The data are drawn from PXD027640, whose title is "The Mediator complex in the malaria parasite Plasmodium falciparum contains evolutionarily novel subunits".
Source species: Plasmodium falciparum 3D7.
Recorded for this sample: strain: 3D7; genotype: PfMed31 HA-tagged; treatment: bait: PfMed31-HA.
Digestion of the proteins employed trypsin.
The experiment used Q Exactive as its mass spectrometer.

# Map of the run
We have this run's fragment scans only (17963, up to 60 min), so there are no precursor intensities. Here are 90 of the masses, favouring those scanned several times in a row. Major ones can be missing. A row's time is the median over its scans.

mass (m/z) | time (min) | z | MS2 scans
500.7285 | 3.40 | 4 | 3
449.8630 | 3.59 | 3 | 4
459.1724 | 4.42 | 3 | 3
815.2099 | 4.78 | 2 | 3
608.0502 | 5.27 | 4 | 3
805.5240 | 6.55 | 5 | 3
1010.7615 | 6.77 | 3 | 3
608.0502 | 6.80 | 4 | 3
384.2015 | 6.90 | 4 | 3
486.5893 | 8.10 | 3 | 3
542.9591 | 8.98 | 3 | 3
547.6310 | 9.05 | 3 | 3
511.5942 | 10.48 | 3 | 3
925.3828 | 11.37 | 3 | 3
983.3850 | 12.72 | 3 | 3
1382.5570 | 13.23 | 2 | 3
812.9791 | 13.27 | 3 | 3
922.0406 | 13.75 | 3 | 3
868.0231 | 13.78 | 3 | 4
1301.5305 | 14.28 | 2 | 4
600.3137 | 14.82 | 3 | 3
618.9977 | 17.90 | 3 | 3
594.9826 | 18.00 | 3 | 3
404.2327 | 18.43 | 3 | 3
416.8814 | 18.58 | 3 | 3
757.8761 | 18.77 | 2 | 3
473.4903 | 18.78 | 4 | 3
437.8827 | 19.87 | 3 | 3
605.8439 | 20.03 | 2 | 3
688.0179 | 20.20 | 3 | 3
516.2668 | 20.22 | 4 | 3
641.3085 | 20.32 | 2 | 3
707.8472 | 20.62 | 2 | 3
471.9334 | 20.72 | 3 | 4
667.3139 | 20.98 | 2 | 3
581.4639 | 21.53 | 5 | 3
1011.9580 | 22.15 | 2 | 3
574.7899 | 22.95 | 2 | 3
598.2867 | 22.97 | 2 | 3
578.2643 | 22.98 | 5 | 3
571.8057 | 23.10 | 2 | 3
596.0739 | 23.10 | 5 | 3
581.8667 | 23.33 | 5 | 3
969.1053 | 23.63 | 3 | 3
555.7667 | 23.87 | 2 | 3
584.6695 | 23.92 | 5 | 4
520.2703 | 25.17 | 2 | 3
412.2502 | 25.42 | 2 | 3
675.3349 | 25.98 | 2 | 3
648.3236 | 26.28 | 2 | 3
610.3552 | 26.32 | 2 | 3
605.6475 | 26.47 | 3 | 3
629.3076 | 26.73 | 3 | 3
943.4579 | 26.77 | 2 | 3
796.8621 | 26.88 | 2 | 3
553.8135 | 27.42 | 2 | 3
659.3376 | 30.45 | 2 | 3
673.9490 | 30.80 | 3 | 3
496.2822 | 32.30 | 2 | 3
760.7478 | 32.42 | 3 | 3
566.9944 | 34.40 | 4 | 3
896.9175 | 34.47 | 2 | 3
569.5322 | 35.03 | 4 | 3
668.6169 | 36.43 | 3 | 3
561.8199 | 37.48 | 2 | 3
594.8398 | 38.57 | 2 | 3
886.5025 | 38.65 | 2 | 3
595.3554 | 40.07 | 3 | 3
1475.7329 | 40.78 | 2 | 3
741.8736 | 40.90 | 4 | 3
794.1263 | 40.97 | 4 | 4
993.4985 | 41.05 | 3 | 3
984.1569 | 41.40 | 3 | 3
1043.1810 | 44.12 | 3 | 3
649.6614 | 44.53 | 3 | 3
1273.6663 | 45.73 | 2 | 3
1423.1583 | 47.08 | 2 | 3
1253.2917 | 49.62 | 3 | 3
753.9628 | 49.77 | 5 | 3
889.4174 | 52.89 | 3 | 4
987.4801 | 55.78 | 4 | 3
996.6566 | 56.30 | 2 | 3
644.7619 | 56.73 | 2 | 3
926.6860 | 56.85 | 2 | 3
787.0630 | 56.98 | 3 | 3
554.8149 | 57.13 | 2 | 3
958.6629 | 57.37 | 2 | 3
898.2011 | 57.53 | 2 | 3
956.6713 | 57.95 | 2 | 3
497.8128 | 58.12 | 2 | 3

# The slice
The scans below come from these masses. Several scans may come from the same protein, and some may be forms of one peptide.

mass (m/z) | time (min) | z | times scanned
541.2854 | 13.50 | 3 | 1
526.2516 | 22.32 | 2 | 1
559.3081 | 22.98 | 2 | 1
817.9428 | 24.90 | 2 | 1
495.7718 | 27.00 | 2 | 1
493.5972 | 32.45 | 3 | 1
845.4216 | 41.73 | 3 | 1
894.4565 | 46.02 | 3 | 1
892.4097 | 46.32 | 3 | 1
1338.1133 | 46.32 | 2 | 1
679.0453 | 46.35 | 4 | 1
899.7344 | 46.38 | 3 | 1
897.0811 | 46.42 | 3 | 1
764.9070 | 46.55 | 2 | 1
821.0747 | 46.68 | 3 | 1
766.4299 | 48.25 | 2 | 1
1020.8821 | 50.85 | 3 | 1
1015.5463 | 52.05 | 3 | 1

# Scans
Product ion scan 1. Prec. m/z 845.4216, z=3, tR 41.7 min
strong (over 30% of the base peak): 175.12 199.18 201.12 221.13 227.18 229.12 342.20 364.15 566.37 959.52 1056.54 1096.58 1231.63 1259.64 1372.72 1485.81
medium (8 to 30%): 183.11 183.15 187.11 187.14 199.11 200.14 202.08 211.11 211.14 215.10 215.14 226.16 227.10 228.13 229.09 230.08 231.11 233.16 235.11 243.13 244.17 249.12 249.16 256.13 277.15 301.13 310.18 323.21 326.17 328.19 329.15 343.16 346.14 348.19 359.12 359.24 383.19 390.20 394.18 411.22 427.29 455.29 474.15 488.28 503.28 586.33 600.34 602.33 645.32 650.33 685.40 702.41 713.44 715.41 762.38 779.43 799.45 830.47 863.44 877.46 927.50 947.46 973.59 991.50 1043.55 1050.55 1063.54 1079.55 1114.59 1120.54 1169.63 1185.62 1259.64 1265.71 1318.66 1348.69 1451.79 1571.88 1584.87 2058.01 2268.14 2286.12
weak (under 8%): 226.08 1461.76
Peptide candidates:
- FTDLDENDVLLYHEQTIEALR, probability 0.99
Source protein: ATP-dependent RNA helicase DDX47, putative (PF3D7_0218400, O96264)
Annotation: 175.12: y1, 221.13: a2, 231.11: b2-H2O, 249.12: b2, 328.19: DVL internal, 329.15: NDV internal, 346.14: b3-H2O, 359.12: DEN internal, 359.24: y3, 364.15: b3, 474.15: DEND internal, 488.28: y4, 702.41: y6, 830.47: y7, 959.52: y8, 1079.55: y9-NH3, 1096.58: y9, 1259.64: y10, 1372.72: y11, 1485.81: y12, 1584.87: y13, 2058.01: y17, 2286.12: y19

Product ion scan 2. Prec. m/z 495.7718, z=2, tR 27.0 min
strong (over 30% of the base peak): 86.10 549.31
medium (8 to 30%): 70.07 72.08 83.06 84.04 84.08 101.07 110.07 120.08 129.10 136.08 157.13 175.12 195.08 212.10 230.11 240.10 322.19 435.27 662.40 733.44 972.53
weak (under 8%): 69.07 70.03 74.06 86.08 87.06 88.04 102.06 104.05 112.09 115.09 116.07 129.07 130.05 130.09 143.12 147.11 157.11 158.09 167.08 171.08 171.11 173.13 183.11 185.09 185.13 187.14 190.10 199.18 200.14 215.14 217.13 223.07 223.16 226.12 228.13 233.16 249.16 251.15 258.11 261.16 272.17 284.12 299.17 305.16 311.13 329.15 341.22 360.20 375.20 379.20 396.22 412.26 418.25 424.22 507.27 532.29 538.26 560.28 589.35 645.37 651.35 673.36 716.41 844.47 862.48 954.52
Peptide candidates:
- QEAINLFR, probability 0.99
Source protein: RNA helicase (PF3D7_0527900, A0A5K1K8X8)
Annotation: 84.04: E-H2O immonium, 86.10: L/I immonium, 87.06: N immonium, 101.07: a1, 102.06: E immonium, 112.09: R-NH3 immonium, 120.08: F immonium, 157.11: y1-H2O, 157.13: AI-CO internal, 158.09: y1-NH3, 175.12: y1, 185.13: AI internal, 200.14: IN-CO internal, 228.13: IN internal, 230.11: a2, 233.16: LF-CO internal, 240.10: b2-H2O, 258.11: b2, 261.16: LF internal, 299.17: AIN internal, 305.16: y2-NH3, 311.13: b3-H2O, 322.19: y2, 329.15: b3, 341.22: INL internal, 375.20: NLF internal, 412.26: AINL internal, 418.25: y3-NH3, 424.22: b4-H2O, 435.27: y3, 532.29: y4-NH3, 538.26: b5-H2O, 549.31: y4, 645.37: y5-NH3, 651.35: b6-H2O, 662.40: y5, 716.41: y6-NH3, 733.44: y6, 844.47: y7-H2O, 862.48: y7

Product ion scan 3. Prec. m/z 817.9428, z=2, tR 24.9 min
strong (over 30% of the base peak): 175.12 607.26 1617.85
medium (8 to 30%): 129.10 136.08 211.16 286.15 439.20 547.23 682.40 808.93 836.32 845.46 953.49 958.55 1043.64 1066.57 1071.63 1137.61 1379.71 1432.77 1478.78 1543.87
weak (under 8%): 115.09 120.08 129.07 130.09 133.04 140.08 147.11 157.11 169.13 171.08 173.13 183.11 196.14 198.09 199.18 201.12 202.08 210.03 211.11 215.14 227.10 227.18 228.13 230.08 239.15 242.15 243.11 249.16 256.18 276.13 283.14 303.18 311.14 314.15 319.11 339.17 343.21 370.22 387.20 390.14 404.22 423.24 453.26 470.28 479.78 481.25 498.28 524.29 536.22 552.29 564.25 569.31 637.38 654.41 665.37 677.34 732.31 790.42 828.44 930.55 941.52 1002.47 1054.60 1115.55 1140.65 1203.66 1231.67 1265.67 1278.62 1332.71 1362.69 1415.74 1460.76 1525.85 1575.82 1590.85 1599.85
Peptide candidates:
- RVNQAIYLIC(+57.02)TGAR, probability 0.99
Source protein: 40S ribosomal protein S5, putative (PF3D7_0721600, Q8IBN5)
Annotation: 129.07: GA internal, 133.04: C(cam) immonium, 136.08: Y immonium, 157.11: y1-H2O, 175.12: y1, 199.18: LI-CO internal, 227.18: LI internal, 239.15: b2-NH3, 243.11: NQ internal, 256.18: b2, 286.15: y3-NH3, 303.18: y3, 314.15: NQA internal, 319.11: C(+57.02)TG internal, 370.22: b3, 387.20: y4-NH3, 390.14: C(+57.02)TGA internal, 404.22: y4, 423.24: b7^2, 470.28: a4, 479.78: b8^2, 481.25: b4-NH3, 498.28: b4, 547.23: y5-NH3, 552.29: b5-NH3, 564.25: y5, 569.31: b5, 654.41: a6, 665.37: b6-NH3, 677.34: y6, 682.40: b6, 790.42: y7, 808.93: p-H2O^2, 828.44: b7-NH3, 845.46: b7, 930.55: a8, 941.52: b8-NH3, 953.49: y8, 958.55: b8, 1043.64: a9, 1054.60: b9-NH3, 1066.57: y9, 1071.63: b9, 1137.61: y10, 1203.66: a10, 1231.67: b10, 1265.67: y11, 1332.71: b11, 1362.69: y12-NH3, 1379.71: y12, 1432.77: a13, 1460.76: b13, 1478.78: y13

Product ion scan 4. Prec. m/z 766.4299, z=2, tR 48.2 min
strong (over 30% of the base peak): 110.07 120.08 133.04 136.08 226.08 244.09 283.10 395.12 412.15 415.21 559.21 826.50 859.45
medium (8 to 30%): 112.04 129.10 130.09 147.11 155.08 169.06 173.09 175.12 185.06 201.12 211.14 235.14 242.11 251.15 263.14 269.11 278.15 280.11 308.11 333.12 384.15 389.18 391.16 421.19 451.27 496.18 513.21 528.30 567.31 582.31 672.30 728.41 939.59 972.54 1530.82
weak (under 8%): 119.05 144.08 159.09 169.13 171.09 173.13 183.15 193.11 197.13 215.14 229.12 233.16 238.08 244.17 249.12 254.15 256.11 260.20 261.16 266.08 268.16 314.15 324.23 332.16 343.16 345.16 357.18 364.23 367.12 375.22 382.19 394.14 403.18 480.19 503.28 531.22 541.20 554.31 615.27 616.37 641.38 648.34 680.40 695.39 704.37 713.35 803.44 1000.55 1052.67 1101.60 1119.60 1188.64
Peptide candidates:
- TAC(+57.02)FIIPILQDLK, probability 0.90
Source protein: ATP-dependent RNA helicase DDX47, putative (PF3D7_0218400, O96264)
Annotation: 120.08: F immonium, 129.10: y1-H2O, 130.09: y1-NH3, 133.04: C(cam) immonium, 147.11: y1, 155.08: b2-H2O, 173.09: b2, 260.20: y2, 333.12: b3, 375.22: y3, 480.19: b4, 503.28: y4, 616.37: y5, 826.50: y7, 939.59: y8, 1052.67: y9

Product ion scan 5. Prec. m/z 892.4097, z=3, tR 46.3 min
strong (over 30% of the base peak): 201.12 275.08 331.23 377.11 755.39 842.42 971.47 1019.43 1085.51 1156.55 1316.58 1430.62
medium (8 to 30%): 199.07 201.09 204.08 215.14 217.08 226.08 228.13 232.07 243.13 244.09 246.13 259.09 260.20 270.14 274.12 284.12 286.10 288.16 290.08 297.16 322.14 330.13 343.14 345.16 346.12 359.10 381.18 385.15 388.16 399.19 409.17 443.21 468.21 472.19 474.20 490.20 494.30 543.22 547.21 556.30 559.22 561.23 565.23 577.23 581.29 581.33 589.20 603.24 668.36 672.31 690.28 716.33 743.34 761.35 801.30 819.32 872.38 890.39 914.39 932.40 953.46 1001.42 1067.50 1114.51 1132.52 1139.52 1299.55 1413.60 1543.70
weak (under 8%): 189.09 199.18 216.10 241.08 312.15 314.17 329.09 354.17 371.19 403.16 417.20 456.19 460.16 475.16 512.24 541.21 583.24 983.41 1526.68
Peptide candidates:
- SISEC(+57.02)LAEEIINC(+57.02)ANESSSSYAIK, probability 0.99
Source protein: 40S ribosomal protein S5, putative (PF3D7_0721600, Q8IBN5)
Annotation: 189.09: SE-CO internal, 199.07: SE-H2O internal, 201.09: AE internal, 201.12: b2, 204.08: C(+57.02)A-CO internal, 215.14: EI-CO internal, 216.10: NE-CO internal, 217.08: SE internal, 226.08: NE-H2O internal, 228.13: IN internal, 232.07: C(+57.02)A internal, 241.08: EE-H2O internal, 243.13: EI internal, 244.09: NE internal, 246.13: C(+57.02)L-CO internal, 259.09: EE internal, 260.20: y2, 270.14: b3-H2O, 274.12: C(+57.02)L internal, 275.08: NC(+57.02) internal, 288.16: b3, 290.08: EC(+57.02) internal, 314.17: LAE internal, 322.14: SYA internal, 330.13: AEE internal, 331.23: y3, 345.16: C(+57.02)LA internal, 346.12: NC(+57.02)A internal, 359.10: SEC(+57.02)-H2O internal, 377.11: SEC(+57.02) internal, 385.15: EC(+57.02)L-H2O internal, 388.16: INC(+57.02) internal, 399.19: b4-H2O, 403.16: EC(+57.02)L internal, 409.17: SSYA internal, 417.20: b4, 443.21: LAEE internal, 460.16: NC(+57.02)AN internal, 474.20: EC(+57.02)LA internal, 475.16: C(+57.02)ANE internal, 490.20: ISEC(+57.02) internal, 494.30: y4, 559.22: b5-H2O, 577.23: b5, 581.33: y5, 668.36: y6, 743.34: b7-H2O, 755.39: y7, 761.35: b7, 842.42: y8, 872.38: b8-H2O, 890.39: b8, 953.46: y9-H2O, 971.47: y9, 1001.42: b9-H2O, 1019.43: b9, 1067.50: y10-H2O, 1085.51: y10, 1114.51: b10-H2O, 1132.52: b10, 1139.52: y11-NH3, 1156.55: y11, 1299.55: y12-NH3, 1316.58: y12, 1413.60: y13-NH3, 1430.62: y13, 1526.68: y14-NH3, 1543.70: y14

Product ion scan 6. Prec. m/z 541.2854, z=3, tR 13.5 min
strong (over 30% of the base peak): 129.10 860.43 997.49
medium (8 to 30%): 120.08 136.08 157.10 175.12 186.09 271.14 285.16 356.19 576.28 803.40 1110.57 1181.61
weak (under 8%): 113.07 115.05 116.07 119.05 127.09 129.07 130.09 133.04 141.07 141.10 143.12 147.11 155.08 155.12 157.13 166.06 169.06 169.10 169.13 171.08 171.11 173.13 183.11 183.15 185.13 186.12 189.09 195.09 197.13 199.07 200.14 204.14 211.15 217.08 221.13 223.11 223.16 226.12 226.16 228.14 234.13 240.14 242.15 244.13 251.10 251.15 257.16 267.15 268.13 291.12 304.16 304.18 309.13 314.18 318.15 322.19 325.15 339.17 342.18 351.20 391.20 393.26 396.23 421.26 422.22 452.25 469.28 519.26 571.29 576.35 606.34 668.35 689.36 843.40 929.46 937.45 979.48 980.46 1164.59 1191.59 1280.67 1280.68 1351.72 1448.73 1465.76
Peptide candidates:
- GVNAVAIHGNLGQSER, probability 0.99
Source protein: RNA helicase (PF3D7_0527900, A0A5K1K8X8)
Annotation: 129.10: a2, 143.12: AV-CO internal, 157.10: b2, 157.13: AI-CO internal, 171.11: AV internal, 175.12: y1, 185.13: AI internal, 186.09: NA internal, 189.09: SE-CO internal, 195.09: HG internal, 199.07: SE-H2O internal, 200.14: NL-CO internal, 217.08: SE internal, 223.16: IH-CO internal, 228.14: NL internal, 242.15: AVA internal, 251.15: IH internal, 271.14: b3, 285.16: VNA internal, 304.16: y2, 309.13: HGN internal, 314.18: a4, 322.19: AIH internal, 325.15: b4-NH3, 342.18: b4, 356.19: NAVA internal, 391.20: y3, 421.26: VAIH internal, 422.22: IHGN internal, 519.26: y4, 576.28: y5, 689.36: y6, 803.40: y7, 843.40: y8-NH3, 860.43: y8, 979.48: y9-H2O, 980.46: y9-NH3, 997.49: y9, 1110.57: y10, 1164.59: y11-NH3, 1181.61: y11, 1280.67: y12, 1351.72: y13, 1448.73: y14-NH3, 1465.76: y14

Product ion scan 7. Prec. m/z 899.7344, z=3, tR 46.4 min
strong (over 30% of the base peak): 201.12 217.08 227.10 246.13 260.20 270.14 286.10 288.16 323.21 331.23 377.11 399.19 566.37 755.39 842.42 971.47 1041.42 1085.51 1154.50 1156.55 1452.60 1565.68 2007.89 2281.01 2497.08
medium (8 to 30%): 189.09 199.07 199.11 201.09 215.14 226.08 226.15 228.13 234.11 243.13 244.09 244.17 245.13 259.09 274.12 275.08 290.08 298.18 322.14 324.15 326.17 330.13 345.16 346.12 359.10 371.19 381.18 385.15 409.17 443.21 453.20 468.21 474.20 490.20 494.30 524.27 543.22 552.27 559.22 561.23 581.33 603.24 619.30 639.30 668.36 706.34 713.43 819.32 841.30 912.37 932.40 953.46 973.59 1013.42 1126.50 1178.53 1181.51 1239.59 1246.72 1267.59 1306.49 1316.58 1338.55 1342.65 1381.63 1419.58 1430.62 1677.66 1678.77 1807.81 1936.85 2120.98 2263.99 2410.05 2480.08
Against scan 5, this peptide measures about 21.97 Da heavier. The peaks in common include that scan's y6, y7, y8, y9, y10, y11, y12 and y13. Moved by the same mass: scan 5's b9 to 1041.42, b10 to 1154.50.
Peptide candidates:
- SISEC(+57.02)LAEEIINC(+57.02)ANESSSSYAIK and a sodium ion in place of a proton (+21.982 Da), position not fixed by the fragments, probability 0.90
Source protein: 40S ribosomal protein S5, putative (PF3D7_0721600, Q8IBN5)
Annotation: 189.09: SE-CO internal, 199.07: SE-H2O internal, 201.09: AE internal, 201.12: b2, 217.08: SE internal, 226.08: NE-H2O internal, 228.13: IN internal, 244.09: NE internal, 246.13: C(+57.02)L-CO internal, 260.20: y2, 270.14: b3-H2O, 274.12: C(+57.02)L internal, 275.08: NC(+57.02) internal, 288.16: b3, 290.08: EC(+57.02) internal, 322.14: SYA internal, 326.17: y6-NH3^2, 331.23: y3, 345.16: C(+57.02)LA internal, 346.12: NC(+57.02)A internal, 359.10: SEC(+57.02)-H2O internal, 377.11: SEC(+57.02) internal, 399.19: b4-H2O, 409.17: SSYA internal, 474.20: EC(+57.02)LA internal, 490.20: ISEC(+57.02) internal, 494.30: y4, 559.22: b5-H2O, 581.33: y5, 668.36: y6, 755.39: y7, 842.42: y8, 953.46: y9-H2O, 971.47: y9, 1013.42: a9, 1041.42: b9, 1085.51: y10, 1126.50: a10, 1154.50: b10, 1156.55: y11, 1239.59: a11, 1267.59: b11, 1316.58: y12, 1381.63: b12, 1430.62: y13, 1807.81: y16, 1936.85: y17, 2007.89: y18, 2120.98: y19, 2263.99: y20-NH3, 2281.01: y20, 2410.05: y21, 2497.08: y22

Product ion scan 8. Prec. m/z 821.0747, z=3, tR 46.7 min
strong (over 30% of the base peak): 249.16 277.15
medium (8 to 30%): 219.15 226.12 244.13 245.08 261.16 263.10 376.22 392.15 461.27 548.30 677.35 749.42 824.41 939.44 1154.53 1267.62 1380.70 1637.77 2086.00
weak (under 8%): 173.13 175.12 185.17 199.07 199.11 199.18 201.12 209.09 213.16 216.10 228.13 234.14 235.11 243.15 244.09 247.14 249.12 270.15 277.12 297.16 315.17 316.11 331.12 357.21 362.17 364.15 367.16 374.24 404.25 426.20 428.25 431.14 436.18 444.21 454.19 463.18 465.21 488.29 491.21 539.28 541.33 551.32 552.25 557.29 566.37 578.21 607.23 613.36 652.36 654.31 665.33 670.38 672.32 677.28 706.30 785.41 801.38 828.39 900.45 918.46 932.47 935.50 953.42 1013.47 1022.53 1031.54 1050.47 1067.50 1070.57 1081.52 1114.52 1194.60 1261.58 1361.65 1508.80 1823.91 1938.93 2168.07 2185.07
Peptide candidates:
- YLVFDEADKLLSQDFESSINK, probability 0.99
Source protein: ATP-dependent RNA helicase DDX47, putative (PF3D7_0218400, O96264)
Annotation: 173.13: LS-CO internal, 185.17: LV-CO internal, 201.12: LS internal, 213.16: LV internal, 216.10: SQ internal, 219.15: VF-CO internal, 228.13: IN internal, 235.11: FD-CO internal, 243.15: y2-H2O, 244.09: QD internal, 244.13: y2-NH3, 245.08: DE internal, 247.14: VF internal, 249.12: FE-CO internal, 249.16: a2, 261.16: y2, 263.10: FD internal, 277.12: FE internal, 277.15: b2, 315.17: ADK internal, 316.11: DEA internal, 331.12: SQD internal, 357.21: y3-NH3, 362.17: VFD internal, 364.15: FES internal, 374.24: y3, 376.22: b3, 392.15: FDE internal, 428.25: ADKL internal, 431.14: DEAD internal, 444.21: EADK internal, 461.27: y4, 463.18: FDEA internal, 491.21: VFDE internal, 548.30: y5, 677.35: y6, 824.41: y7, 939.44: y8, 953.42: b8, 1050.47: y9-NH3, 1067.50: y9, 1081.52: b9, 1154.53: y10, 1194.60: b10, 1267.62: y11, 1380.70: y12, 1508.80: y13, 1823.91: y16, 1938.93: y17, 2086.00: y18, 2185.07: y19

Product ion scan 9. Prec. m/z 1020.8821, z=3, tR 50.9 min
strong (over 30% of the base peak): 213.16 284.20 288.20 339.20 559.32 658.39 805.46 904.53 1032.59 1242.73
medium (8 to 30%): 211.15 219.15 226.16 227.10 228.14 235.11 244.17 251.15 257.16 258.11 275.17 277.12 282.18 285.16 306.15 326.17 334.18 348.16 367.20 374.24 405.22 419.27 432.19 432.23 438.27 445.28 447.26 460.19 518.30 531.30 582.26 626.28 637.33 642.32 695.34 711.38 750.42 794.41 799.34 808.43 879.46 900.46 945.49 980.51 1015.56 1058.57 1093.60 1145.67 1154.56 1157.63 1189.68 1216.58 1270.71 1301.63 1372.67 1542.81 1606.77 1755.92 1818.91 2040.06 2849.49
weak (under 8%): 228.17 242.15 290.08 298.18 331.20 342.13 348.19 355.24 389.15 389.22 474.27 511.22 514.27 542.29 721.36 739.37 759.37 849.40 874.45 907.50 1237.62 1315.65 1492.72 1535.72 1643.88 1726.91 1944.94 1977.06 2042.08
Peptide candidates:
- IVAYAFEIIHLM(+15.99)TGENPLQVFVNAVQK, probability 0.99
Source protein: 40S ribosomal protein S5, putative (PF3D7_0721600, Q8IBN5)
Annotation: 211.15: PL internal, 213.16: b2, 228.14: QV internal, 235.11: AY internal, 242.15: LQ internal, 251.15: IH internal, 257.16: y2-H2O, 275.17: y2, 277.12: FE internal, 284.20: b3, 285.16: VNA internal, 306.15: AYA internal, 334.18: VAY internal, 339.20: PLQ internal, 348.16: AFE internal, 374.24: y3, 405.22: VAYA internal, 419.27: a4, 432.23: FVNA internal, 438.27: PLQV internal, 445.28: y4, 447.26: b4, 474.27: QVFV internal, 511.22: YAFE internal, 518.30: b5, 542.29: y5-NH3, 559.32: y5, 658.39: y6, 794.41: b7, 805.46: y7, 904.53: y8, 907.50: b8, 1015.56: y9-NH3, 1032.59: y9, 1145.67: y10, 1157.63: b10, 1242.73: y11, 1643.88: y15, 1726.91: y16-CH4SO, 1818.91: b16, 1977.06: y18-CH4SO

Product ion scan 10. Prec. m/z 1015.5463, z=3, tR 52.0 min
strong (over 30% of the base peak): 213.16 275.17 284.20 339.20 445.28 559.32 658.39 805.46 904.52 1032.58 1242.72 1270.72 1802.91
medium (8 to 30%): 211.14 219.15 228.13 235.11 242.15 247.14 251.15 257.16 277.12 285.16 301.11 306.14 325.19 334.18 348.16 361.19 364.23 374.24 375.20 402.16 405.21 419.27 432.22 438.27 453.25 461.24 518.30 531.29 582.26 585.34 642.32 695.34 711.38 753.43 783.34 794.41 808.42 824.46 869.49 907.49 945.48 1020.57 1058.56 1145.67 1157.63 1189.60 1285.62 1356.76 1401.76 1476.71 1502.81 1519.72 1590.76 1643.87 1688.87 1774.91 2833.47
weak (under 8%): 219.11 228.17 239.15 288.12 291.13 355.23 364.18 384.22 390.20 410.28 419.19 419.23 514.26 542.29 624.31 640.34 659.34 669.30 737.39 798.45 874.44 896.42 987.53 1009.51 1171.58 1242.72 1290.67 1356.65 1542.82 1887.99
Compared with scan 9, the neutral mass is about 16.01 Da lighter. The peaks in common include that scan's y5, y6, y7, y8, y9, y10, y11 and y15. Moved by the same mass: that scan's b16 to 1802.91.
Peptide candidates:
- IVAYAFEIIHLMTGENPLQVFVNAVQK, probability 0.99
Source protein: 40S ribosomal protein S5, putative (PF3D7_0721600, Q8IBN5)
Annotation: 211.14: PL internal, 213.16: b2, 219.11: AF internal, 219.15: VF-CO internal, 228.13: QV internal, 235.11: AY internal, 242.15: LQ internal, 247.14: VF internal, 251.15: IH internal, 257.16: y2-H2O, 275.17: y2, 277.12: FE internal, 284.20: b3, 285.16: VNA internal, 288.12: TGE internal, 301.11: GEN internal, 306.14: AYA internal, 325.19: NPL internal, 334.18: VAY internal, 339.20: PLQ internal, 348.16: AFE internal, 361.19: FVN internal, 364.23: IIH internal, 374.24: y3, 375.20: QVF internal, 384.22: VNAV internal, 390.20: FEI internal, 402.16: TGEN internal, 405.21: VAYA internal, 432.22: FVNA internal, 438.27: PLQV internal, 445.28: y4, 453.25: NPLQ internal, 461.24: AFEI internal, 518.30: b5, 542.29: y5-NH3, 559.32: y5, 585.34: PLQVF internal, 658.39: y6, 794.41: b7, 805.46: y7, 904.52: y8, 907.49: b8, 1020.57: b9, 1032.58: y9, 1145.67: y10, 1157.63: b10, 1242.72: y11, 1242.72: a11, 1270.72: b11, 1356.76: y12, 1401.76: b12, 1502.81: b13, 1542.82: y14, 1643.87: y15, 1688.87: b15, 1774.91: y16, 1802.91: b16, 1887.99: y17

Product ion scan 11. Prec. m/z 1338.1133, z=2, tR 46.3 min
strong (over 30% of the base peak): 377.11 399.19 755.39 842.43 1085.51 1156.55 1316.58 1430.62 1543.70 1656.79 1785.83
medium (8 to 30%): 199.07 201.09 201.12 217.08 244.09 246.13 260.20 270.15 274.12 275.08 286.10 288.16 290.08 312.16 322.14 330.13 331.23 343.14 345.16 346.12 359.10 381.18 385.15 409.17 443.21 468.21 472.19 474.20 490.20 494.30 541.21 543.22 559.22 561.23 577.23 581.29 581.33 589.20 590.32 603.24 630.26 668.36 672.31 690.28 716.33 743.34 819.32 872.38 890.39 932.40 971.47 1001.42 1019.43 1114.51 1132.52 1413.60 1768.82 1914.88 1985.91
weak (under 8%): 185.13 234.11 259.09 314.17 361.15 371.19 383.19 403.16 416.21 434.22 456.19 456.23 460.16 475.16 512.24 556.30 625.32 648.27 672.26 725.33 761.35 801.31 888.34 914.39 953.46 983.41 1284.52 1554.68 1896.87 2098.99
Same neutral mass as scan 5, in a different charge state and at about the same time. Shared peaks include that scan's y7, y8, y9, y10, y11, y12, y13 and y14.
Peptide candidates:
- SISEC(+57.02)LAEEIINC(+57.02)ANESSSSYAIK, probability 0.99
Source protein: 40S ribosomal protein S5, putative (PF3D7_0721600, Q8IBN5)
Annotation: 185.13: LA internal, 199.07: SE-H2O internal, 201.09: AE internal, 201.12: b2, 217.08: SE internal, 244.09: NE internal, 246.13: C(+57.02)L-CO internal, 259.09: EE internal, 260.20: y2, 270.15: b3-H2O, 274.12: C(+57.02)L internal, 275.08: NC(+57.02) internal, 288.16: b3, 290.08: EC(+57.02) internal, 314.17: LAE internal, 322.14: SYA internal, 330.13: AEE internal, 331.23: y3, 345.16: C(+57.02)LA internal, 346.12: NC(+57.02)A internal, 359.10: SEC(+57.02)-H2O internal, 377.11: SEC(+57.02) internal, 385.15: EC(+57.02)L-H2O internal, 399.19: b4-H2O, 403.16: EC(+57.02)L internal, 409.17: SSYA internal, 443.21: LAEE internal, 460.16: NC(+57.02)AN internal, 474.20: EC(+57.02)LA internal, 475.16: C(+57.02)ANE internal, 490.20: ISEC(+57.02) internal, 494.30: y4, 559.22: b5-H2O, 577.23: b5, 581.33: y5, 668.36: y6, 743.34: b7-H2O, 755.39: y7, 761.35: b7, 842.43: y8, 872.38: b8-H2O, 890.39: b8, 953.46: y9-H2O, 971.47: y9, 1001.42: b9-H2O, 1019.43: b9, 1085.51: y10, 1114.51: b10-H2O, 1132.52: b10, 1156.55: y11, 1316.58: y12, 1413.60: y13-NH3, 1430.62: y13, 1543.70: y14, 1656.79: y15, 1768.82: y16-NH3, 1785.83: y16, 1896.87: y17-H2O, 1914.88: y17, 1985.91: y18, 2098.99: y19

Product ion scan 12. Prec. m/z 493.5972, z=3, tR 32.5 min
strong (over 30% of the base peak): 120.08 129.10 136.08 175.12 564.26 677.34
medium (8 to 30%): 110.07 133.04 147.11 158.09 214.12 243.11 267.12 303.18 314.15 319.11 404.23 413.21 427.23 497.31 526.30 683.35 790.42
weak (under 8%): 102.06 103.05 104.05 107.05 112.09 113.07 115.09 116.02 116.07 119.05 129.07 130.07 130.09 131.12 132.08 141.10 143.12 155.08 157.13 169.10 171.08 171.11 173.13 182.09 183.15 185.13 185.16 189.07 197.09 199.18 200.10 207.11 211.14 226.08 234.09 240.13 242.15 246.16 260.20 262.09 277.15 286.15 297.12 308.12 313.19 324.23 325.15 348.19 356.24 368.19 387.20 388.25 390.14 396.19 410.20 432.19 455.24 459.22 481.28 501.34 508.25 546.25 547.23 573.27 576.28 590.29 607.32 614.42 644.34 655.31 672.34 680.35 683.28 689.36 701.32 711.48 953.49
Against scan 3, the neutral mass is about 156.10 Da lighter. Shared peaks include that scan's y1, y3, y4, y5, y6, y7 and y8. Shifted by that mass: that scan's b3 to 214.12 (b2 here), b5 to 413.21 (b4 here), b6 to 526.30 (b5 here), b7 to 689.36 (b6 here).
Peptide candidates:
- VNQAIYLIC(+57.02)TGAR, probability 0.99
Source protein: 40S ribosomal protein S5, putative (PF3D7_0721600, Q8IBN5)
Annotation: 112.09: R-NH3 immonium, 129.07: GA internal, 133.04: C(cam) immonium, 136.08: Y immonium, 157.13: AI-CO internal, 158.09: y1-NH3, 175.12: y1, 185.13: AI internal, 197.09: b2-NH3, 200.10: QA internal, 214.12: b2, 234.09: C(+57.02)T-CO internal, 243.11: NQ internal, 246.16: y2, 262.09: C(+57.02)T internal, 277.15: IY internal, 286.15: y3-NH3, 303.18: y3, 313.19: QAI internal, 314.15: NQA internal, 325.15: b3-NH3, 348.19: AIY internal, 387.20: y4-NH3, 390.14: C(+57.02)TGA internal, 396.19: b4-NH3, 404.23: y4, 413.21: b4, 427.23: NQAI internal, 432.19: IC(+57.02)TG internal, 526.30: b5, 546.25: y5-H2O, 547.23: y5-NH3, 564.26: y5, 672.34: b6-NH3, 677.34: y6, 689.36: b6, 790.42: y7, 953.49: y8

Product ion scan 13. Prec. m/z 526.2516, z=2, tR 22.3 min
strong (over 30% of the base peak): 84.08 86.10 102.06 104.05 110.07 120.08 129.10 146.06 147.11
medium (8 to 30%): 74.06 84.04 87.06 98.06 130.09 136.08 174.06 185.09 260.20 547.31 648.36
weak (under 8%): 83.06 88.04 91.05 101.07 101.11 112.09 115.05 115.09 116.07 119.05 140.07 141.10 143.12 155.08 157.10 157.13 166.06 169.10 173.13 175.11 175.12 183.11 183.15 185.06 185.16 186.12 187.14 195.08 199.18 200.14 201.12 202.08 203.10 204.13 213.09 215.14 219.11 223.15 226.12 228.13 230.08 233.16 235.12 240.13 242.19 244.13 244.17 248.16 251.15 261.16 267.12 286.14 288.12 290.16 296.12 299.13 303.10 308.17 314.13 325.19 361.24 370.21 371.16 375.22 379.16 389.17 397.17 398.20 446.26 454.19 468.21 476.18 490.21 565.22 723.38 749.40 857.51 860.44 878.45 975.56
Peptide candidates:
- (+42.01)-METTTADIK, probability 0.99
Source protein: 40S ribosomal protein S5, putative (PF3D7_0721600, Q8IBN5)
Annotation: 74.06: T immonium, 84.04: E-H2O immonium, 84.08: K-NH3 immonium, 86.10: L/I immonium, 88.04: D immonium, 101.11: K immonium, 102.06: E immonium, 104.05: M immonium, 129.10: y1-H2O, 130.09: y1-NH3, 146.06: a1, 147.11: y1, 174.06: b1, 242.19: y2-H2O, 260.20: y2, 288.12: TAD internal, 303.10: b2, 375.22: y3, 389.17: TTAD internal, 446.26: y4, 547.31: y5, 648.36: y6, 749.40: y7, 860.44: y8-H2O, 878.45: y8

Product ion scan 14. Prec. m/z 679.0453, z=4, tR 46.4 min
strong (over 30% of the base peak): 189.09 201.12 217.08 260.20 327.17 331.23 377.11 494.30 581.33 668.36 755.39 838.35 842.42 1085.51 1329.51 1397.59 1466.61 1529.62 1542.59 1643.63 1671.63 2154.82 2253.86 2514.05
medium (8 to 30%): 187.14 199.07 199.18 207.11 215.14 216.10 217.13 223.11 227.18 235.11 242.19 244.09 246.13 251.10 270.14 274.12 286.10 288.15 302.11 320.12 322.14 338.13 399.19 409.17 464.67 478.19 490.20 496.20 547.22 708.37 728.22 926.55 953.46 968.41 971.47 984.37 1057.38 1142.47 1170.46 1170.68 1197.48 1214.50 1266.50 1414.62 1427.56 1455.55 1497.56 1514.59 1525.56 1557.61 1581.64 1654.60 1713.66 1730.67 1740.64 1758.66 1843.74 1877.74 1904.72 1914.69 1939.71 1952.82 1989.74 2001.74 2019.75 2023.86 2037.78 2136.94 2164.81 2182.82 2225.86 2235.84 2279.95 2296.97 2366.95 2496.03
Relative to scan 11, the neutral mass is about 37.94 Da heavier. The peaks in common include that scan's y3, y4, y5, y6, y7, y8, y9 and y10. Moved by the same mass: scan 11's b9 to 1057.38, b10 to 1170.46, y17 to 1952.82, y18 to 2023.86, y19 to 2136.94.
Peptide candidates:
- SISEC(+57.02)LAEEIINC(+57.02)ANESSSSYAIK, carrying a calcium ion in place of two protons (+37.947 Da) at an undetermined site, probability 0.90
Source protein: 40S ribosomal protein S5, putative (PF3D7_0721600, Q8IBN5)
Annotation: 201.12: b2, 242.19: y2-H2O, 260.20: y2, 270.14: b3-H2O, 288.15: b3, 320.12: SSY-H2O internal, 322.14: SYA internal, 331.23: y3, 338.13: SSY internal, 377.11: SEC(+57.02) internal, 399.19: b4-H2O, 409.17: SSYA internal, 490.20: ISEC(+57.02) internal, 494.30: y4, 581.33: y5, 668.36: y6, 755.39: y7, 842.42: y8, 953.46: y9-H2O, 971.47: y9, 1057.38: b9, 1085.51: y10, 1142.47: a10, 1170.46: b10, 1397.59: b12, 1529.62: a13, 1557.61: b13, 1952.82: y17, 2023.86: y18, 2136.94: y19, 2279.95: y20-NH3, 2296.97: y20, 2496.03: y22-NH3

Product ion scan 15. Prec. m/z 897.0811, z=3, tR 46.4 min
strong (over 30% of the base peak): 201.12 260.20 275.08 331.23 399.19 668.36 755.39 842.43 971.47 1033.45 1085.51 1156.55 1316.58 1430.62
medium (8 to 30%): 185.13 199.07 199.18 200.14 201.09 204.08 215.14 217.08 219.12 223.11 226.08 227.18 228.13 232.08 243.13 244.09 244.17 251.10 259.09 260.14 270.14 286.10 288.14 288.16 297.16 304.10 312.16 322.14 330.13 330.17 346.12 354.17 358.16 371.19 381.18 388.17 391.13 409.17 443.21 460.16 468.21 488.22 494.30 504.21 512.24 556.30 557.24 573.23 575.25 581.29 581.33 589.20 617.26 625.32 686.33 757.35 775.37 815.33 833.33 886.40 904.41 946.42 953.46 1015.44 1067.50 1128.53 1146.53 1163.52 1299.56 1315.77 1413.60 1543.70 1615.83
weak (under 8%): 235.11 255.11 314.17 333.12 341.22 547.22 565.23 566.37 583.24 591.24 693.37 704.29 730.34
Compared with scan 11, this peptide measures about 14.01 Da heavier. Shared peaks include scan 11's y7, y8, y9, y10, y11, y12, y13 and y14. Shifted by that mass: scan 11's b5 to 591.24, b7 to 775.37, b8 to 904.41, b9 to 1033.45, b10 to 1146.53.
Peptide candidates:
- SISEC(+71.04)LAEEIINC(+57.02)ANESSSSYAIK, probability 0.75
Source protein: 40S ribosomal protein S5, putative (PF3D7_0721600, Q8IBN5), if the peptide is right
Annotation: 185.13: LA internal, 199.07: SE-H2O internal, 199.18: II-CO internal, 200.14: IN-CO internal, 201.09: AE internal, 201.12: b2, 204.08: C(+57.02)A-CO internal, 215.14: EI-CO internal, 217.08: SE internal, 223.11: SY-CO internal, 226.08: NE-H2O internal, 227.18: II internal, 228.13: IN internal, 232.08: C(+57.02)A internal, 235.11: YA internal, 243.13: EI internal, 244.09: NE internal, 251.10: SY internal, 259.09: EE internal, 260.14: C(+71.04)L-CO internal, 260.20: y2, 270.14: b3-H2O, 275.08: NC(+57.02) internal, 288.14: C(+71.04)L internal, 288.16: b3, 304.10: EC(+71.04) internal, 312.16: ISE-H2O internal, 314.17: LAE internal, 322.14: SYA internal, 330.13: AEE internal, 330.17: ISE internal, 331.23: y3, 341.22: IIN internal, 346.12: NC(+57.02)A internal, 388.17: INC(+57.02) internal, 391.13: SEC(+71.04) internal, 399.19: b4-H2O, 409.17: SSYA internal, 443.21: LAEE internal, 488.22: EC(+71.04)LA internal, 494.30: y4, 504.21: ISEC(+71.04) internal, 573.23: b5-H2O, 581.33: y5, 591.24: b5, 668.36: y6, 755.39: y7, 757.35: b7-H2O, 775.37: b7, 842.43: y8, 886.40: b8-H2O, 904.41: b8, 953.46: y9-H2O, 971.47: y9, 1015.44: b9-H2O, 1033.45: b9, 1067.50: y10-H2O, 1085.51: y10, 1128.53: b10-H2O, 1146.53: b10, 1156.55: y11, 1299.56: y12-NH3, 1316.58: y12, 1413.60: y13-NH3, 1430.62: y13, 1543.70: y14

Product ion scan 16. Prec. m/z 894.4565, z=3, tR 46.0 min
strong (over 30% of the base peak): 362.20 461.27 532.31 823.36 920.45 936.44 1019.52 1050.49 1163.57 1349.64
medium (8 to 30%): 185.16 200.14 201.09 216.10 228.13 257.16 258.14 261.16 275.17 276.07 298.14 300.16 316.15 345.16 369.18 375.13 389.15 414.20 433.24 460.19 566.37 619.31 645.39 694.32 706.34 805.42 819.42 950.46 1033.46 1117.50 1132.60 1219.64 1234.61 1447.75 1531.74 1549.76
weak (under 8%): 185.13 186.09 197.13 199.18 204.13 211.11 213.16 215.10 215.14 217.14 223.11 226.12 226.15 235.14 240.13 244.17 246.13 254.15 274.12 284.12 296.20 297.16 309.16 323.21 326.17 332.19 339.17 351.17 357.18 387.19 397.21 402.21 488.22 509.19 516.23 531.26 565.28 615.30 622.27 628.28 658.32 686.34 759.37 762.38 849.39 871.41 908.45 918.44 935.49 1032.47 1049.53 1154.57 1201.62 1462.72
Peptide candidates:
- KWSYEEINIADLSLVDC(+57.02)IAVSQK, probability 0.99
Source protein: 40S ribosomal protein S5, putative (PF3D7_0721600, Q8IBN5)
Annotation: 185.13: IA internal, 185.16: LV-CO internal, 200.14: IN-CO internal, 213.16: LV internal, 215.10: VD internal, 216.10: SQ internal, 228.13: IN internal, 246.13: C(+57.02)I-CO internal, 257.16: y2-H2O, 258.14: y2-NH3, 274.12: C(+57.02)I internal, 275.17: y2, 276.07: DC(+57.02) internal, 298.14: DLS-H2O internal, 300.16: IAD internal, 316.15: DLS internal, 339.17: EIN-H2O internal, 345.16: C(+57.02)IA internal, 357.18: EIN internal, 362.20: y3, 375.13: VDC(+57.02) internal, 387.19: ADLS internal, 389.15: DC(+57.02)I internal, 402.21: b3, 414.20: NIAD internal, 460.19: DC(+57.02)IA internal, 461.27: y4, 488.22: LVDC(+57.02) internal, 509.19: SYEE internal, 532.31: y5, 565.28: b4, 645.39: y6, 694.32: b5, 805.42: y7, 823.36: b6, 908.45: a7, 918.44: b7-H2O, 920.45: y8, 936.44: b7, 1019.52: y9, 1032.47: b8-H2O, 1033.46: b8-NH3, 1050.49: b8, 1132.60: y10, 1163.57: b9, 1201.62: y11-H2O, 1219.64: y11, 1234.61: b10, 1349.64: b11, 1447.75: y13, 1462.72: b12, 1531.74: b13-H2O, 1549.76: b13

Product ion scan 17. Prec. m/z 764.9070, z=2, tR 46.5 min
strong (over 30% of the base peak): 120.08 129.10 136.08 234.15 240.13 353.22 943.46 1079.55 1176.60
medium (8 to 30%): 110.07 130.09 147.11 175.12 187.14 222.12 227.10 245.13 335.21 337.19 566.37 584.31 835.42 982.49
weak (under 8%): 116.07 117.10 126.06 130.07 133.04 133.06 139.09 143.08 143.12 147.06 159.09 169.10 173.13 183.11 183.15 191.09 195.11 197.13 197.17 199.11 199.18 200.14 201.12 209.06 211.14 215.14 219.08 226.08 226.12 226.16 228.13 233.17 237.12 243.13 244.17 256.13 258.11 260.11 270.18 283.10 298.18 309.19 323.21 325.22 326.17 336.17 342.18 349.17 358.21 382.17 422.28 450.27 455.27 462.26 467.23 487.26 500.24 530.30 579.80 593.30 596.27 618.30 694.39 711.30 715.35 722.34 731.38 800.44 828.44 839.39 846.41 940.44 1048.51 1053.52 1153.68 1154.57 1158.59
Peptide candidates:
- (-17.03)-QKIPPFLEMLDSK, probability 0.99
Source protein: RNA helicase (PF3D7_0527900, A0A5K1K8X8)
Annotation: 120.08: F immonium, 129.10: y1-H2O, 130.09: y1-NH3, 147.11: y1, 183.15: IP-CO internal, 195.11: PP internal, 211.14: IP internal, 215.14: LE-CO internal, 222.12: b2-H2O, 234.15: y2, 240.13: b2, 243.13: LE internal, 245.13: PF internal, 325.22: a3, 335.21: b3-H2O, 342.18: PPF internal, 349.17: y3, 353.22: b3, 358.21: PFL internal, 422.28: a4, 450.27: b4, 455.27: IPPF internal, 462.26: y4, 487.26: PFLE internal, 530.30: b5-NH3, 579.80: y10-H2O^2, 584.31: PPFLE internal, 593.30: y5, 618.30: PFLEM internal, 694.39: b6, 715.35: PPFLEM internal, 722.34: y6, 731.38: PFLEML internal, 835.42: y7, 982.49: y8, 1079.55: y9, 1158.59: y10-H2O, 1176.60: y10

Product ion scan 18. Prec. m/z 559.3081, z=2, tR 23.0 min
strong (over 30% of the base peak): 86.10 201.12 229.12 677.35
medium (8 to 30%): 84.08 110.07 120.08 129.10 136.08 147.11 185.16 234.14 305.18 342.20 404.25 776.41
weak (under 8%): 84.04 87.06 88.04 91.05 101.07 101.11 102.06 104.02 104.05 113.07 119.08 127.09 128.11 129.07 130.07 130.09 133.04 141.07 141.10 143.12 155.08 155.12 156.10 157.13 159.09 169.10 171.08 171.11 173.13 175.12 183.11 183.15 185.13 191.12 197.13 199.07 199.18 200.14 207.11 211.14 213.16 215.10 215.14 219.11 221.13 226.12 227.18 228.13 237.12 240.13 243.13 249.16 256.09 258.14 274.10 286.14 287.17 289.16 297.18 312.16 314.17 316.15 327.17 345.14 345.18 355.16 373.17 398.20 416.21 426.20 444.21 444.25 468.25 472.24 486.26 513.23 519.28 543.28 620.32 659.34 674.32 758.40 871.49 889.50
Peptide candidates:
- DILVGTDVASK, probability 0.99
Source protein: RNA helicase (PF3D7_0527900, A0A5K1K8X8)
Annotation: 84.08: K-NH3 immonium, 86.10: L/I immonium, 88.04: a1, 101.11: K immonium, 129.10: y1-H2O, 130.09: y1-NH3, 143.12: VA-CO internal, 147.11: y1, 171.11: VA internal, 185.16: LV-CO internal, 199.18: IL-CO internal, 201.12: a2, 213.16: LV internal, 215.10: DV internal, 227.18: IL internal, 229.12: b2, 234.14: y2, 240.13: VGT-H2O internal, 256.09: GTD-H2O internal, 258.14: VGT internal, 274.10: GTD internal, 286.14: DVA internal, 287.17: y3-H2O, 305.18: y3, 316.15: TDV internal, 342.20: b3, 373.17: VGTD internal, 404.25: y4, 519.28: y5, 620.32: y6, 659.34: y7-H2O, 677.35: y7, 758.40: y8-H2O, 776.41: y8, 871.49: y9-H2O, 889.50: y9

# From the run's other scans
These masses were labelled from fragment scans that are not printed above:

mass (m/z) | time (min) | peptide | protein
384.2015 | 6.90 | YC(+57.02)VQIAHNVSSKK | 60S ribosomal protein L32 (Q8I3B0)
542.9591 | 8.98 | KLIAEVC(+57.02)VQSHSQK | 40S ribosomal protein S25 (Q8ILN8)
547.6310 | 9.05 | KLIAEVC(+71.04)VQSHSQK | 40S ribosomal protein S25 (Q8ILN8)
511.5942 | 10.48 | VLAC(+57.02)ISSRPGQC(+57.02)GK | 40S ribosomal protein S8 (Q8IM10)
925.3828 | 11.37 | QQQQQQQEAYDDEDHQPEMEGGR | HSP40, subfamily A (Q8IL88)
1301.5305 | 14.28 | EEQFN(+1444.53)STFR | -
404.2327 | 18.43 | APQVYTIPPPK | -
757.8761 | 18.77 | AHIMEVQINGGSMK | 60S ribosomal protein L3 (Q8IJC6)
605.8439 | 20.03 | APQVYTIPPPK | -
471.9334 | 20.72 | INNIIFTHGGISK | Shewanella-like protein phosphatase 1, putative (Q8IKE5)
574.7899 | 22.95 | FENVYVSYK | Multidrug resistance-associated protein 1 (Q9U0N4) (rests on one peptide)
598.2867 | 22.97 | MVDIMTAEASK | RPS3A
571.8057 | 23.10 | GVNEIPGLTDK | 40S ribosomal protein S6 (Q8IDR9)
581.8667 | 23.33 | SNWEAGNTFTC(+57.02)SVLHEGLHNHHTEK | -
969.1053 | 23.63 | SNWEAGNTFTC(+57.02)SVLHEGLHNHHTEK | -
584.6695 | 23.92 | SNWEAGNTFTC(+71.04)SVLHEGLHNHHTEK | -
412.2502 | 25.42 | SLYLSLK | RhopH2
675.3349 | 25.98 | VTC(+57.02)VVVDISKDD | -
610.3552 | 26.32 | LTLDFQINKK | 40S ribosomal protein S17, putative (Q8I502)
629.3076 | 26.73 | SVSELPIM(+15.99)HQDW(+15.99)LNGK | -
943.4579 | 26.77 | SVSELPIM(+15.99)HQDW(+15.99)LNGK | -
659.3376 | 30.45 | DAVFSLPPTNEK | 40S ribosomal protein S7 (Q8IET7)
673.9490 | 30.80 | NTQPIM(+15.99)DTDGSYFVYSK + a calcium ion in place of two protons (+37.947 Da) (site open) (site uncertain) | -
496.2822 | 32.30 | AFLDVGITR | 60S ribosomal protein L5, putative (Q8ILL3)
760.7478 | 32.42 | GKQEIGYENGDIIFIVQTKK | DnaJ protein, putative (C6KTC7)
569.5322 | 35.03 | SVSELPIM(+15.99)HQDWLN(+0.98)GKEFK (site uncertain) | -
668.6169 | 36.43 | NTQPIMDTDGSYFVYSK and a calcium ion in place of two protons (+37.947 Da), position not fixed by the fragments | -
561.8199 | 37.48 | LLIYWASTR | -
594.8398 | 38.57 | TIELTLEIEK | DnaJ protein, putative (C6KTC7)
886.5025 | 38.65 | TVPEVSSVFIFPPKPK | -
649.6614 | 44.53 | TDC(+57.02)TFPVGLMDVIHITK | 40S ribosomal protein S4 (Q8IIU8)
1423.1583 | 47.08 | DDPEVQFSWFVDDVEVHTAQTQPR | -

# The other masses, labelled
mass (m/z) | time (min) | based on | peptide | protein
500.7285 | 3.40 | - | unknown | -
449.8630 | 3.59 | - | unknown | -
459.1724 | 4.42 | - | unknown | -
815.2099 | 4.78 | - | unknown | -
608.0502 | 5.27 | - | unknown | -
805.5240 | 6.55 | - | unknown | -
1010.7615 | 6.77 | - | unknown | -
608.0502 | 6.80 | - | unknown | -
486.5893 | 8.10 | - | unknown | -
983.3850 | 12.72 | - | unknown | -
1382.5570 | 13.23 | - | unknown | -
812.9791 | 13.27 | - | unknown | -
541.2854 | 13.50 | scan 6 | GVNAVAIHGNLGQSER | RNA helicase (A0A5K1K8X8)
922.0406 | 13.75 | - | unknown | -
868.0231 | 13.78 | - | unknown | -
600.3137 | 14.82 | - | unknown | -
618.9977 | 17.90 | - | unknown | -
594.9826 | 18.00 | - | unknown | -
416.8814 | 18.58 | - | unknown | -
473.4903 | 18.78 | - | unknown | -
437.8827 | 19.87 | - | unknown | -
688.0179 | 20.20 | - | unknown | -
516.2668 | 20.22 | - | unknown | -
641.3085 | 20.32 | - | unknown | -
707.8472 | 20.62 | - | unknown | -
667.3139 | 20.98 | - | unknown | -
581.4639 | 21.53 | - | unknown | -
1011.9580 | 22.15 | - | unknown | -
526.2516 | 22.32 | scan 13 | (+42.01)-METTTADIK | 40S ribosomal protein S5, putative (Q8IBN5)
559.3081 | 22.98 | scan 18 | DILVGTDVASK | RNA helicase (A0A5K1K8X8)
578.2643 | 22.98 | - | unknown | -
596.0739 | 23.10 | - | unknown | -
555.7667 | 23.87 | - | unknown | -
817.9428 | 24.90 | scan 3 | RVNQAIYLIC(+57.02)TGAR | 40S ribosomal protein S5, putative (Q8IBN5)
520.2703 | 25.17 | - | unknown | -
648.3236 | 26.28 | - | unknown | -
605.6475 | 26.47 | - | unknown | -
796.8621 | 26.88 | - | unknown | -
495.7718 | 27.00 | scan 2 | QEAINLFR | RNA helicase (A0A5K1K8X8)
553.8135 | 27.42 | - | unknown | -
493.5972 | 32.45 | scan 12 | VNQAIYLIC(+57.02)TGAR | 40S ribosomal protein S5, putative (Q8IBN5)
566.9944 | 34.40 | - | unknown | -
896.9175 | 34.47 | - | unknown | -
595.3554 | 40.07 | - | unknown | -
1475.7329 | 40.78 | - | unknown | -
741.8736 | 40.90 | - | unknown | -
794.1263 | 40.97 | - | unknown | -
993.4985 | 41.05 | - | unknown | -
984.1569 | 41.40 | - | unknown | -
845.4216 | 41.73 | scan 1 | FTDLDENDVLLYHEQTIEALR | ATP-dependent RNA helicase DDX47, putative (O96264)
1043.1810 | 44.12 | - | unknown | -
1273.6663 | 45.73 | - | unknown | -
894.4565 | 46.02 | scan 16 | KWSYEEINIADLSLVDC(+57.02)IAVSQK | 40S ribosomal protein S5, putative (Q8IBN5)
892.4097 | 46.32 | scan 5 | SISEC(+57.02)LAEEIINC(+57.02)ANESSSSYAIK | 40S ribosomal protein S5, putative (Q8IBN5)
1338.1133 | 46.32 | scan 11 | SISEC(+57.02)LAEEIINC(+57.02)ANESSSSYAIK | 40S ribosomal protein S5, putative (Q8IBN5)
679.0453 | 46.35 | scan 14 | SISEC(+57.02)LAEEIINC(+57.02)ANESSSSYAIK, carrying a calcium ion in place of two protons (+37.947 Da) at an undetermined site | 40S ribosomal protein S5, putative (Q8IBN5)
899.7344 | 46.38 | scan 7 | SISEC(+57.02)LAEEIINC(+57.02)ANESSSSYAIK with a sodium ion in place of a proton (+21.982 Da) (unlocalised) | 40S ribosomal protein S5, putative (Q8IBN5)
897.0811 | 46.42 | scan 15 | SISEC(+71.04)LAEEIINC(+57.02)ANESSSSYAIK (uncertain) | 40S ribosomal protein S5, putative (Q8IBN5), if the peptide is right
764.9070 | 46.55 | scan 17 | (-17.03)-QKIPPFLEMLDSK | RNA helicase (A0A5K1K8X8)
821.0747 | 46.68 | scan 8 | YLVFDEADKLLSQDFESSINK | ATP-dependent RNA helicase DDX47, putative (O96264)
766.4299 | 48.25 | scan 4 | TAC(+57.02)FIIPILQDLK | ATP-dependent RNA helicase DDX47, putative (O96264)
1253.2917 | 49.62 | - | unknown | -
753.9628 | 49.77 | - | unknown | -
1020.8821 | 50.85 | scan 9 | IVAYAFEIIHLM(+15.99)TGENPLQVFVNAVQK | 40S ribosomal protein S5, putative (Q8IBN5)
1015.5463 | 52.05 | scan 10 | IVAYAFEIIHLMTGENPLQVFVNAVQK | 40S ribosomal protein S5, putative (Q8IBN5)
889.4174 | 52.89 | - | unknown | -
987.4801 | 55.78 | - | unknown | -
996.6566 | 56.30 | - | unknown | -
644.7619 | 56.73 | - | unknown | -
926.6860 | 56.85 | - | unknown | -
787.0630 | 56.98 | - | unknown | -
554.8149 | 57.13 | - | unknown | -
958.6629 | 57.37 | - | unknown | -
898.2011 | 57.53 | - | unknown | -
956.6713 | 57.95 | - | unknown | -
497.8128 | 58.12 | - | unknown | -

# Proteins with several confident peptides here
- Scans 1, 4 and 8: 3 peptides of ATP-dependent RNA helicase DDX47, putative (PF3D7_0218400, O96264). These scans cover residues 207-219, 302-322 and 520-540 of its 562 residues.
- Scans 2, 6, 17 and 18: 4 peptides of RNA helicase (PF3D7_0527900, A0A5K1K8X8). These scans cover residues 492-515, 520-530 and 593-605 of its 665 residues.
- Scans 3, 5, 7, 9, 10, 11, 12, 13, 14 and 16: 6 peptides of 40S ribosomal protein S5, putative (PF3D7_0721600, Q8IBN5). These scans cover residues 1-9, 13-35, 83-109, 137-150 and 159-182 of its 195 residues. Scan 15 may belong here too.